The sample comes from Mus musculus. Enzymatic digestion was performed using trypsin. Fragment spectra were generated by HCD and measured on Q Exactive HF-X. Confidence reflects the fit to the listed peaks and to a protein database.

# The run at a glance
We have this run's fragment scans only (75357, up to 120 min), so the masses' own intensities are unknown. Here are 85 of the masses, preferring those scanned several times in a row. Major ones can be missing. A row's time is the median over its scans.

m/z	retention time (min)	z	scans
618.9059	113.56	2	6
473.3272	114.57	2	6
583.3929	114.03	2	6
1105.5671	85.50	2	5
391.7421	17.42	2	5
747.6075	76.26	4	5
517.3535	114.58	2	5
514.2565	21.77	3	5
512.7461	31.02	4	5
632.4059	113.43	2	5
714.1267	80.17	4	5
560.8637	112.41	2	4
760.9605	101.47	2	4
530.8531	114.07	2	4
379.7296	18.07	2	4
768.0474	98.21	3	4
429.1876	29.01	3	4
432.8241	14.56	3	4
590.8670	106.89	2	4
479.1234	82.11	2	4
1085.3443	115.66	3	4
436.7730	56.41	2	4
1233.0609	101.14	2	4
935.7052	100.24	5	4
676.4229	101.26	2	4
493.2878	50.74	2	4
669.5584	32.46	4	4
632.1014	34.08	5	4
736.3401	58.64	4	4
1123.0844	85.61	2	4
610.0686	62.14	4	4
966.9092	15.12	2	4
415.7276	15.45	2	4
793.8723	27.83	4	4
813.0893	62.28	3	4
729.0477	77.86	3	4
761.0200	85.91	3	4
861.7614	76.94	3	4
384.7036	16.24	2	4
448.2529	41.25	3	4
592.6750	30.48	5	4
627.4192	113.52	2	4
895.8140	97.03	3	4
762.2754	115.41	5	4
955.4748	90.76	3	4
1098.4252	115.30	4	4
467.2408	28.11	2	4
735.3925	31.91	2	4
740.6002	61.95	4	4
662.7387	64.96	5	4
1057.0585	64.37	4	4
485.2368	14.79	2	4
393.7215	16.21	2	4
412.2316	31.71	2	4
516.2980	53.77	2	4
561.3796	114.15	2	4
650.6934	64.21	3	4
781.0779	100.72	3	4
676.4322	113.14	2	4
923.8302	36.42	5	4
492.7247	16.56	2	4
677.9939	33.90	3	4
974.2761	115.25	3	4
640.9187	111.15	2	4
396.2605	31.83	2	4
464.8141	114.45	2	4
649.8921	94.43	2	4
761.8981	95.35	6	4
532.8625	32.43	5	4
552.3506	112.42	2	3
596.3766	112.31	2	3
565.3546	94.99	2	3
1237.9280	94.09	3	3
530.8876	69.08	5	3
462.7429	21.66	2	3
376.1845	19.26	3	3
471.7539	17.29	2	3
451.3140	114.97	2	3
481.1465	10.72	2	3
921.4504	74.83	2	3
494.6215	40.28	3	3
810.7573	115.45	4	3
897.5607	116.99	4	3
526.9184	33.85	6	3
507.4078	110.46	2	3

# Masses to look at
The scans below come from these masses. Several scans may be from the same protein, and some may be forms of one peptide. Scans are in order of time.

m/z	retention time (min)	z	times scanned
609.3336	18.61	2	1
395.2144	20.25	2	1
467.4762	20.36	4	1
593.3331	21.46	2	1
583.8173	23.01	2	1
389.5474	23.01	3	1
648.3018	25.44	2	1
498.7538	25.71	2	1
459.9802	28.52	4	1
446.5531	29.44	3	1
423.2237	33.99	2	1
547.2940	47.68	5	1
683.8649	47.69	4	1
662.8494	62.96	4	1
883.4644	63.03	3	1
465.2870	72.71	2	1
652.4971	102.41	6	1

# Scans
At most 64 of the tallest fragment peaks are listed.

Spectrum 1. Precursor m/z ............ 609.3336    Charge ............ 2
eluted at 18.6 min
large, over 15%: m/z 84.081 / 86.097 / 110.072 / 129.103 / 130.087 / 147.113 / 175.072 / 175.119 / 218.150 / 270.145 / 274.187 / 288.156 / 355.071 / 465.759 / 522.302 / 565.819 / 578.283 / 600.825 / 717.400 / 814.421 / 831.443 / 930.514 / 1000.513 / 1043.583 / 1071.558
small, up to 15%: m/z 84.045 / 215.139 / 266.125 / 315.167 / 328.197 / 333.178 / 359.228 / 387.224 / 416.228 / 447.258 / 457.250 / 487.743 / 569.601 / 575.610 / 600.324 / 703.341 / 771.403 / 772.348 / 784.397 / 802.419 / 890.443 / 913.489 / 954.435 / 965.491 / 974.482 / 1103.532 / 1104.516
First choice: SSLVNNRTQAK (99%)
From: Ribonuclease 3 (Drosha, Q5HZJ0)
Fragment matches: {"y1 +K": 147.113, "y2 +A": 218.150, "y4 +TQ": 447.258, "y6 +NR": 717.400, "y7 +N": 831.443, "y7 2+": 416.228, "y8 +V": 930.514, "y8 2+": 465.759, "y9 2+ +L": 522.302, "y10 2+ +S": 565.819, "b2 +SS": 175.072, "b3 +L": 288.156, "b4 +V": 387.224, "b7 +NNR": 771.403, "b9 +TQ": 1000.513, "b10 +A": 1071.558, "y1-H2O": 129.103, "y1-NH3": 130.087, "y3-H2O": 328.197, "y7-NH3": 814.421, "y8-NH3": 913.489, "y8-NH3 2+": 457.250, "b3-H2O": 270.145, "a4": 359.228, "precursor-H2O 2+": 600.324, "precursor-NH3 2+": 600.825, "immonium Q-NH3": 84.045, "immonium K-NH3": 84.081, "immonium L/I": 86.097}

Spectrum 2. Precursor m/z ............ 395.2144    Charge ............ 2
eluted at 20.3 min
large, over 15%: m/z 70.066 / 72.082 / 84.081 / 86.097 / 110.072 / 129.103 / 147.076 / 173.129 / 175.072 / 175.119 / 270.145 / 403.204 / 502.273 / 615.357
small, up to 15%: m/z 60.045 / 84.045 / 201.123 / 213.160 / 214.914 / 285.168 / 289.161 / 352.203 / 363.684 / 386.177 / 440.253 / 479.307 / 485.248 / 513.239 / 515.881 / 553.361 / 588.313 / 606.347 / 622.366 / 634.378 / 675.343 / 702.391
Against scan 1, the neutral mass is about 428.24 Da lighter. Shared peaks include scan 1's b2. Moved by the same mass: scan 1's y6 to 289.161 (y2 here), y7 to 403.204 (y3 here), y8 to 502.273 (y4 here).
First choice: SSLVNNR (99%)
From: Ribonuclease 3 (Drosha, Q5HZJ0)
Fragment matches: {"y1 +R": 175.119, "y2 +N": 289.161, "y3 +N": 403.204, "y4 +V": 502.273, "y5 +L": 615.357, "y6 +S": 702.391, "b2 +SS": 175.072, "y3-NH3": 386.177, "y4-NH3": 485.248, "b3-H2O": 270.145, "a1": 60.045, "a2": 147.076, "SL-CO internal": 173.129, "SL internal": 201.123, "LV internal": 213.160, "immonium V": 72.082, "immonium L/I": 86.097}

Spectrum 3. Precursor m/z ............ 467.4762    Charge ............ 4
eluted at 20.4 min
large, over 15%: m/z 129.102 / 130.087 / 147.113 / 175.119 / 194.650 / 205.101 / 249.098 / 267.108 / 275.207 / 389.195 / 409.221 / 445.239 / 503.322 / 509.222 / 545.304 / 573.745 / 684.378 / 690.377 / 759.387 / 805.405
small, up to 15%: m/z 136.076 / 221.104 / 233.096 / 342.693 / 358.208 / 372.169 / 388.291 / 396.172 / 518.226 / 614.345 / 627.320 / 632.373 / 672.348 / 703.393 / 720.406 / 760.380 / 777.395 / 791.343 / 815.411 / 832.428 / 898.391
First choice: EHQEREPEEAEDIKK (99%)
From: Ribonuclease 3 (Drosha, Q5HZJ0)
Fragment matches: {"y1 +K": 147.113, "y2 +K": 275.207, "y3 +I": 388.291, "y3 2+": 194.650, "y4 +D": 503.322, "y6 +AE": 703.393, "y7 +E": 832.428, "y11 2+": 672.348, "b2 +EH": 267.108, "b8 2+": 518.226, "y1-H2O": 129.102, "y1-NH3": 130.087, "y5-H2O": 614.345, "y7-NH3": 815.411, "b2-H2O": 249.098, "b6-H2O": 791.343, "b6-H2O 2+": 396.172, "b8-H2O 2+": 509.222, "b9-H2O 2+": 573.745}

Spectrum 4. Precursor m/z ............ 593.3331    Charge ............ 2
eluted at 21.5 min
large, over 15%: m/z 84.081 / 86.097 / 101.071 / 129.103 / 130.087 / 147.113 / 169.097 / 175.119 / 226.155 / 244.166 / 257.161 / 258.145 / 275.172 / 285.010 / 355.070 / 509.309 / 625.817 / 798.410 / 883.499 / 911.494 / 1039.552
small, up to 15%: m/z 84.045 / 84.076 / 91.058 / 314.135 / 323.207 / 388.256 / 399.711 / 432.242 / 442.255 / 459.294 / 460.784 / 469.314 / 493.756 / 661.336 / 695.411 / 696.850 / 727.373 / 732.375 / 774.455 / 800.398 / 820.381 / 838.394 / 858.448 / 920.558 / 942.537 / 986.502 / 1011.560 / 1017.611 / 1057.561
First choice: LAQREEALQK (90%)
From: Ribonuclease 3 (Drosha, Q5HZJ0)
Fragment matches: {"y1 +K": 147.113, "y2 +Q": 275.172, "y3 +L": 388.256, "y4 +A": 459.294, "b6": 727.373, "b7 +A": 798.410, "b7 2+": 399.711, "b8 +L": 911.494, "b9 +Q": 1039.552, "y1-H2O": 129.103, "y1-NH3": 130.087, "y2-H2O": 257.161, "y2-NH3": 258.145, "a8": 883.499, "a9": 1011.560, "immonium E-H2O": 84.045, "immonium K-NH3": 84.081, "immonium L/I": 86.097, "immonium Q": 101.071}

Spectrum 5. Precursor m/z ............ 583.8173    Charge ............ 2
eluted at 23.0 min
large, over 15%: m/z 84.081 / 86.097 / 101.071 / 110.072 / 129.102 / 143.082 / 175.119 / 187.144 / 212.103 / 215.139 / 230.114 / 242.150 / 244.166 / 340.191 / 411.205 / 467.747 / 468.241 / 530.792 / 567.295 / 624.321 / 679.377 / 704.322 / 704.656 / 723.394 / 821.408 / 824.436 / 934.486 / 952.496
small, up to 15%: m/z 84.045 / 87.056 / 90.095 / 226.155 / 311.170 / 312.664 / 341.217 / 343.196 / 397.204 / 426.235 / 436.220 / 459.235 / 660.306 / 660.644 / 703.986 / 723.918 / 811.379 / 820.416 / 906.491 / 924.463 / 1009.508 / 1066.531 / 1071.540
First choice: TLQTVGPSHAR (99%)
From: Ribonuclease 3 (Drosha, Q5HZJ0)
Fragment matches: {"y1 +R": 175.119, "y5": 567.295, "y6 +G": 624.321, "y6 2+": 312.664, "y7 +V": 723.394, "y8 +T": 824.436, "y9 +Q": 952.496, "b2 +TL": 215.139, "b3 +Q": 343.196, "y9-H2O": 934.486, "y9-H2O 2+": 467.747, "y9-NH3 2+": 468.241, "b4-H2O": 426.235, "b7-H2O": 679.377, "a2": 187.144, "QT-H2O internal": 212.103, "QT internal": 230.114, "LQ internal": 242.150, "immonium Q-NH3": 84.045, "immonium L/I": 86.097, "immonium Q": 101.071, "immonium H": 110.072}

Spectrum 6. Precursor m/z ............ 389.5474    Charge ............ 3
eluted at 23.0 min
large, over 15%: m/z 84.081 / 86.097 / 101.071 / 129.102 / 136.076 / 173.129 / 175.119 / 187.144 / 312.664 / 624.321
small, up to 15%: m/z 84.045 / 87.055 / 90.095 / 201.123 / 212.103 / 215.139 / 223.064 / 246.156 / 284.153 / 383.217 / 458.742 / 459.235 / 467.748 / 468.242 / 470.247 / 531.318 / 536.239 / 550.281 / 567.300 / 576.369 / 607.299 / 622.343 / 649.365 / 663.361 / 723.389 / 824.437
Same neutral mass as scan 5, in a different charge state and at about the same time. Shared peaks include that scan's b2, y1, y5, y6, y6 2+, y7 and y8.
First choice: TLQTVGPSHAR (99%)
From: Ribonuclease 3 (Drosha, Q5HZJ0)
Fragment matches: {"y1 +R": 175.119, "y2 +A": 246.156, "y3 +H": 383.217, "y4 +S": 470.247, "y5 +P": 567.300, "y5 2+": 284.153, "y6 +G": 624.321, "y6 2+": 312.664, "y7 +V": 723.389, "y8 +T": 824.437, "b2 +TL": 215.139, "y6-NH3": 607.299, "y9-H2O 2+": 467.748, "y9-NH3 2+": 468.242, "a2": 187.144, "TV-CO internal": 173.129, "TV internal": 201.123, "immonium Q-NH3": 84.045, "immonium L/I": 86.097, "immonium Q": 101.071}

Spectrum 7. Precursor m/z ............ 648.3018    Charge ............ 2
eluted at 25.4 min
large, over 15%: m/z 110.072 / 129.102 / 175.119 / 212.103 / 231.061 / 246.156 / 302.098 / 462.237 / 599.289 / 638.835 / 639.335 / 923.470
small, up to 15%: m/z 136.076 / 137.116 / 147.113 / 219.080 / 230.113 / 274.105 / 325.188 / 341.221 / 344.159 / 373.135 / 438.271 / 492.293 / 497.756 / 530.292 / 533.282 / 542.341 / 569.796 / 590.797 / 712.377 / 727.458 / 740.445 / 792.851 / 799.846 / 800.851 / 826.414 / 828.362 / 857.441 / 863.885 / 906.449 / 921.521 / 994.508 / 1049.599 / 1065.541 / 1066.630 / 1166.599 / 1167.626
First choice: DDAAPNLHSEAR (99%)
From: Protein cordon-bleu (Cobl, Q5NBX1)
Fragment matches: {"y1 +R": 175.119, "y2 +A": 246.156, "y4 +SE": 462.237, "y5 +H": 599.289, "y6 +L": 712.377, "y7 +N": 826.414, "y8 +P": 923.470, "y9 +A": 994.508, "y9 2+": 497.756, "y10 +A": 1065.541, "y10 2+": 533.282, "y11 2+ +D": 590.797, "b2 +DD": 231.061, "b3 +A": 302.098, "b4 +A": 373.135, "y8-NH3": 906.449, "a3": 274.105, "PN internal": 212.103, "PNL internal": 325.188, "immonium H": 110.072}

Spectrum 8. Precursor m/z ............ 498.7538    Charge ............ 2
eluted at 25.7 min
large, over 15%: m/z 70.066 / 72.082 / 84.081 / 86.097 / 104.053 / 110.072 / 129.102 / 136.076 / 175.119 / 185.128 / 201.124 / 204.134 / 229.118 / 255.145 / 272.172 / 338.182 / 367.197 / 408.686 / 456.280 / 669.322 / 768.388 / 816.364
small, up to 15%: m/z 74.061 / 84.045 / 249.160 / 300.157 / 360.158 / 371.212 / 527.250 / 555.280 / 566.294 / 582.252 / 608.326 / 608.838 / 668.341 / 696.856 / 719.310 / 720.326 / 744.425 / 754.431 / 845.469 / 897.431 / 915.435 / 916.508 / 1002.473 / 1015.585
First choice: VEVNSTYGK (99%)
From: Protein cordon-bleu (Cobl, Q5NBX1)
Fragment matches: {"y2 +GK": 204.134, "y3 +Y": 367.197, "y5 +ST": 555.280, "y6 +N": 669.322, "y7 +V": 768.388, "y8 +E": 897.431, "b2 +VE": 229.118, "y1-H2O": 129.102, "a2": 201.124, "immonium V": 72.082, "immonium T": 74.061, "immonium E-H2O": 84.045, "immonium K-NH3": 84.081, "immonium Y": 136.076}
Probable co-eluting peptide: MDDKSVPHEDYR [z=3] - y1 175.119, y2 338.182, y4 582.252, y5 719.310, y6 816.364, y7 915.435

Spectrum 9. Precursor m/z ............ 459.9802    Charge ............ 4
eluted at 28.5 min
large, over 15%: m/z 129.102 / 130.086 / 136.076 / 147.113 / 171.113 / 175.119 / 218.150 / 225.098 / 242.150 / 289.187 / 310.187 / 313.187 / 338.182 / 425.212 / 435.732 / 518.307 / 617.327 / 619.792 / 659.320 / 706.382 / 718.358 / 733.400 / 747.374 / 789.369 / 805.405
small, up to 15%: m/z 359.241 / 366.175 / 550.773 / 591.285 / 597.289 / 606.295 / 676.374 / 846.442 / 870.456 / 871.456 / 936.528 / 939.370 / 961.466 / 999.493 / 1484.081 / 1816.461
First choice: SHLSPSQTEHSQPFVR (99%)
From: Protein cordon-bleu (Cobl, Q5NBX1)
Fragment matches: {"y1 +R": 175.119, "y4 +PFV": 518.307, "y6 +SQ": 733.400, "y7 +H": 870.456, "y7 2+": 435.732, "y8 +E": 999.493, "y9 2+ +T": 550.773, "b2 +SH": 225.098, "b3 +L": 338.182, "b4 +S": 425.212, "y10-NH3 2+": 606.295, "b6-H2O": 591.285, "a3": 310.187, "y7 13C": 871.456}

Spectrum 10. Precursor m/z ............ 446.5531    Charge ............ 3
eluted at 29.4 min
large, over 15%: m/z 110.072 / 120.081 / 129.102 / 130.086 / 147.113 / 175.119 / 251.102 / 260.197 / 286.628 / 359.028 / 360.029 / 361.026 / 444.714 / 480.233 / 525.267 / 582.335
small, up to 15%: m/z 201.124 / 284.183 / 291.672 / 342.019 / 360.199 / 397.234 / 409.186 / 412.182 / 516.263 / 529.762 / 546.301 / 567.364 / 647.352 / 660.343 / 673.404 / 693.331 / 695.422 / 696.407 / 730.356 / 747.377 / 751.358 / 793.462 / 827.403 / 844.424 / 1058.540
First choice: FSTGTPSNSVNAR (90%)
From: Protein cordon-bleu (Cobl, Q5NBX1)
Fragment matches: {"y1 +R": 175.119, "y3 +NA": 360.199, "y5 +SV": 546.301, "y6 +N": 660.343, "y7 +S": 747.377, "y8 +P": 844.424, "y7-NH3": 730.356, "y8-NH3": 827.403, "immonium F": 120.081}

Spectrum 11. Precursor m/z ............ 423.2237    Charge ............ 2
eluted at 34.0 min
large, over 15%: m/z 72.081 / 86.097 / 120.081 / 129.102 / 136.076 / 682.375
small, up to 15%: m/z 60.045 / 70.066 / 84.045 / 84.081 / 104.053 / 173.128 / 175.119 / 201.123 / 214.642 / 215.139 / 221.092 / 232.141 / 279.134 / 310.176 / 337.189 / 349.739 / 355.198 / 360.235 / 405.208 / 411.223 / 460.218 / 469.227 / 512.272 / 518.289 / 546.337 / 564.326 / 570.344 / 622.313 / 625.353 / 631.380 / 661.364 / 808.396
First choice: YGLTTYK (99%)
From: Protein cordon-bleu (Cobl, Q5NBX1)
Fragment matches: {"y2 +YK": 310.176, "y3 +T": 411.223, "y4 +T": 512.272, "y5 +L": 625.353, "y6 +G": 682.375, "b2 +YG": 221.092, "y1-H2O": 129.102, "LT internal": 215.139, "immonium K-NH3": 84.081, "immonium L/I": 86.097, "immonium Y": 136.076}

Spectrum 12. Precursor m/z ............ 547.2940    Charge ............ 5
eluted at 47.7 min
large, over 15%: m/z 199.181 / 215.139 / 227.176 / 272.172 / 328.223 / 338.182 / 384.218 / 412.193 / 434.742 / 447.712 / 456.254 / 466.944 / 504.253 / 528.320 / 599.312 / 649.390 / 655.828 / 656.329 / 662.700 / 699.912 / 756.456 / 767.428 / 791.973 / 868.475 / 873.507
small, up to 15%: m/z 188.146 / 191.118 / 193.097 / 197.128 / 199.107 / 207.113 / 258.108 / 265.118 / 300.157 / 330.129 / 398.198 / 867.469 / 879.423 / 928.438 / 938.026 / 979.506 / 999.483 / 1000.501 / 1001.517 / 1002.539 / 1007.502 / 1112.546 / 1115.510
First choice: VAEELGMQEYAITNDKTKRPVALR (90%)
From: Ribonuclease 3 (Drosha, Q5HZJ0)
Fragment matches: {"y11 2+": 649.390, "y12 2+ +T": 699.912, "y12 3+": 466.944, "y13 2+ +I": 756.456, "y14 2+ +A": 791.973, "y14 3+": 528.320, "y15 2+ +Y": 873.507, "y16 2+ +E": 938.026, "b3 +VAE": 300.157, "b6 +ELG": 599.312, "AEE internal": 330.129}

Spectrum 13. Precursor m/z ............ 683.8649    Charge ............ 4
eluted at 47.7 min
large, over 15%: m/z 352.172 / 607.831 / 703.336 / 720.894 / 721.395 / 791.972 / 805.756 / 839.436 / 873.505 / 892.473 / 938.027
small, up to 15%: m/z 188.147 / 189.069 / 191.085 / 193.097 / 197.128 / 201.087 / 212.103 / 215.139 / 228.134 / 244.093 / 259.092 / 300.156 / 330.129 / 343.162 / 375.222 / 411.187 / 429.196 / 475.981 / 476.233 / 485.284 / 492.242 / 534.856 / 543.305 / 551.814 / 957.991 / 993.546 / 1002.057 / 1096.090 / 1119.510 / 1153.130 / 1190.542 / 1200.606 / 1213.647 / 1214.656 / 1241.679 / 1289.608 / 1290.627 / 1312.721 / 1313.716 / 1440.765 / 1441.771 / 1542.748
Same neutral mass as scan 12, at another charge and at about the same time. Recurring here: scan 12's b3, y14 2+, y15 2+ and y16 2+.
First choice: VAEELGMQEYAITNDKTKRPVALR (90%)
From: Ribonuclease 3 (Drosha, Q5HZJ0)
Fragment matches: {"y9 2+": 534.856, "y14 2+": 791.972, "y15 2+ +Y": 873.505, "y16 2+ +E": 938.027, "y17 2+ +Q": 1002.057, "y19 2+ +GM": 1096.090, "b3 +VAE": 300.156, "b4 +E": 429.196, "y17-NH3 2+": 993.546, "b4-H2O": 411.187, "AEE internal": 330.129}

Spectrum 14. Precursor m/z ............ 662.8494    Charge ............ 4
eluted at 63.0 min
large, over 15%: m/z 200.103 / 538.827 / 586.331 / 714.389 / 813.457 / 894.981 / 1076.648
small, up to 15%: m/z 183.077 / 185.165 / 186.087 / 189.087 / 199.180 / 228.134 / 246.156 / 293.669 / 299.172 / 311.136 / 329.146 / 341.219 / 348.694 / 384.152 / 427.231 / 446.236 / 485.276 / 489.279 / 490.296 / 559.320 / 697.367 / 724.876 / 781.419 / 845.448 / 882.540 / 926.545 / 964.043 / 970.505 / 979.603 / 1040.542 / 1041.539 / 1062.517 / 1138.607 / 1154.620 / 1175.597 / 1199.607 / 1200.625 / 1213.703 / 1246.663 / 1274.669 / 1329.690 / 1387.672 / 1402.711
First choice: ANSTSNFSQALDKAHPPPLLLAEAR (90%)
From: Protein cordon-bleu (Cobl, Q5NBX1)
Fragment matches: {"y2 +AR": 246.156, "y4 +AE": 446.236, "y5 +L": 559.320, "y8 +PLL": 882.540, "y9 +P": 979.603, "y9 2+": 490.296, "y10 +P": 1076.648, "y10 2+": 538.827, "y11 +H": 1213.703, "y18 2+": 964.043, "b2 +AN": 186.087, "b20 3+": 697.367}

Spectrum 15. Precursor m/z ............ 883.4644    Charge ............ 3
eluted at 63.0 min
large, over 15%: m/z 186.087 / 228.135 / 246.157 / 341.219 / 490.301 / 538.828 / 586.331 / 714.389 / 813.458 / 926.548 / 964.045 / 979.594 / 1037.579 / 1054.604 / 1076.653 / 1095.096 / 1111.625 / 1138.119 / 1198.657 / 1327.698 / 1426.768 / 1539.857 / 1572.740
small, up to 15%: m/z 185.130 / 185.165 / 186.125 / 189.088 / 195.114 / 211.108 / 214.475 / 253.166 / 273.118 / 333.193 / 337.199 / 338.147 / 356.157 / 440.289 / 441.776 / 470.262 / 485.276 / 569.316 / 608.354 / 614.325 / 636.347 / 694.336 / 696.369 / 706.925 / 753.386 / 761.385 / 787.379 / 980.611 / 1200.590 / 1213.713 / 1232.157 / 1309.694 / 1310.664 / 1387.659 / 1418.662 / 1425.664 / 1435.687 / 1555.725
The same neutral mass as scan 14, at another charge and at about the same time. Shared peaks include scan 14's b2, y2, y9, y9 2+, y10, y10 2+, y11 and y18 2+.
First choice: ANSTSNFSQALDKAHPPPLLLAEAR (90%)
From: Protein cordon-bleu (Cobl, Q5NBX1)
Fragment matches: {"y2 +AR": 246.157, "y8 2+": 441.776, "y9 +P": 979.594, "y9 2+": 490.301, "y10 +P": 1076.653, "y10 2+": 538.828, "y11 +H": 1213.713, "y13 2+ +KA": 706.925, "y18 2+": 964.045, "y19 2+ +F": 1037.579, "y21 2+ +SN": 1138.119, "y23 2+ +ST": 1232.157, "b2 +AN": 186.087, "b3 +S": 273.118, "b14": 1435.687, "b15 +H": 1572.740, "b4-H2O": 356.157, "b14-NH3": 1418.662, "b15-NH3": 1555.725, "KAH internal": 337.199}

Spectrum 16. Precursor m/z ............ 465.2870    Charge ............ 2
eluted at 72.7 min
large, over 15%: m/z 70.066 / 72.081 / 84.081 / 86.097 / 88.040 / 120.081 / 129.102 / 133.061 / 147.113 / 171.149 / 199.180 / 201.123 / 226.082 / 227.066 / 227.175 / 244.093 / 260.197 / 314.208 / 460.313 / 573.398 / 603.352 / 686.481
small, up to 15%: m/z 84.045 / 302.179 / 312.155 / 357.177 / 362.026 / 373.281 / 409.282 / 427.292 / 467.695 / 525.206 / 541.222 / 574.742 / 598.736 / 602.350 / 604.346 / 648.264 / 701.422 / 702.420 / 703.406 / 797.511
First choice: DQLLSLLK (99%)
From: DEP domain-containing protein 7 (Depdc7, Q91WS7)
Fragment matches: {"y1 +K": 147.113, "y2 +L": 260.197, "y3 +L": 373.281, "y4 +S": 460.313, "y5 +L": 573.398, "y6 +L": 686.481, "b2 +DQ": 244.093, "b3 +L": 357.177, "y1-H2O": 129.102, "y7-NH3": 797.511, "b2-H2O": 226.082, "b2-NH3": 227.066, "a1": 88.040, "LL-CO internal": 199.180, "LS internal": 201.123, "LL internal": 227.175, "LLS internal": 314.208, "LLSL internal": 427.292, "immonium Q-NH3": 84.045, "immonium K-NH3": 84.081, "immonium L/I": 86.097}

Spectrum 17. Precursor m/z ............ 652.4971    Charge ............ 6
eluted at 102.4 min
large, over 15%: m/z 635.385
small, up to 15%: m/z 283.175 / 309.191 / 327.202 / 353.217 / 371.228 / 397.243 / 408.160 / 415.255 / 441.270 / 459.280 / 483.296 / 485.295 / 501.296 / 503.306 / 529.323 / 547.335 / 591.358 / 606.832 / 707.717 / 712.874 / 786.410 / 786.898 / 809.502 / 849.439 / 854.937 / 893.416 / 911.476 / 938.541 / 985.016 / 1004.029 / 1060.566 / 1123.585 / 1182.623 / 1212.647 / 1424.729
First choice: MEFLGDSIMQLVATEYLFIHFPDHHEGHLTLLR (90%)
From: Ribonuclease 3 (Drosha, Q5HZJ0)
Fragment matches: {"y7": 809.502, "y8 +E": 938.541, "y10 +HH": 1212.647, "y10 2+": 606.832, "y12 +PD": 1424.729, "y12 2+": 712.874, "y13 2+ +F": 786.410, "y14 2+ +H": 854.937, "y15 2+ +I": 911.476, "y16 2+ +F": 985.016, "y21 3+": 849.439, "b3 +MEF": 408.160, "b8": 893.416}

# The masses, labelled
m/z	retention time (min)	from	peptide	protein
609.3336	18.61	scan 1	SSLVNNRTQAK	Drosha
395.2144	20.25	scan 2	SSLVNNR	Drosha
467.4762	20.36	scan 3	EHQEREPEEAEDIKK	Drosha
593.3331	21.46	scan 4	LAQREEALQK	Drosha
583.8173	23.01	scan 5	TLQTVGPSHAR	Drosha
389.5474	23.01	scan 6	TLQTVGPSHAR	Drosha
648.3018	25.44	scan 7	DDAAPNLHSEAR	Cobl
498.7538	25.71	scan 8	VEVNSTYGK	Cobl
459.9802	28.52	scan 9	SHLSPSQTEHSQPFVR	Cobl
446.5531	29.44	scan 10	FSTGTPSNSVNAR	Cobl
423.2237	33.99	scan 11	YGLTTYK	Cobl
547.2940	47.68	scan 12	VAEELGMQEYAITNDKTKRPVALR	Drosha
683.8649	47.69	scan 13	VAEELGMQEYAITNDKTKRPVALR	Drosha
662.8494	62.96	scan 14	ANSTSNFSQALDKAHPPPLLLAEAR	Cobl
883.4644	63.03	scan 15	ANSTSNFSQALDKAHPPPLLLAEAR	Cobl
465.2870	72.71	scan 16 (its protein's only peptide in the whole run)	DQLLSLLK	Depdc7 (rests on one peptide)
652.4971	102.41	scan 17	MEFLGDSIMQLVATEYLFIHFPDHHEGHLTLLR	Drosha

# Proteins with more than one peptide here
- Scans 1, 2, 3, 4, 5, 6, 12, 13 and 17: 7 peptides of Ribonuclease 3 (Drosha, Q5HZJ0). These scans cover residues 817-826, 1145-1212, 1285-1295 and 1359-1373 of its 1373 residues.
- Scans 7, 8, 9, 10, 11, 14 and 15: 6 peptides of Protein cordon-bleu (Cobl, Q5NBX1). These scans cover residues 652-667, 778-784, 988-999, 1028-1036, 1082-1106 and 1302-1314 of its 1337 residues.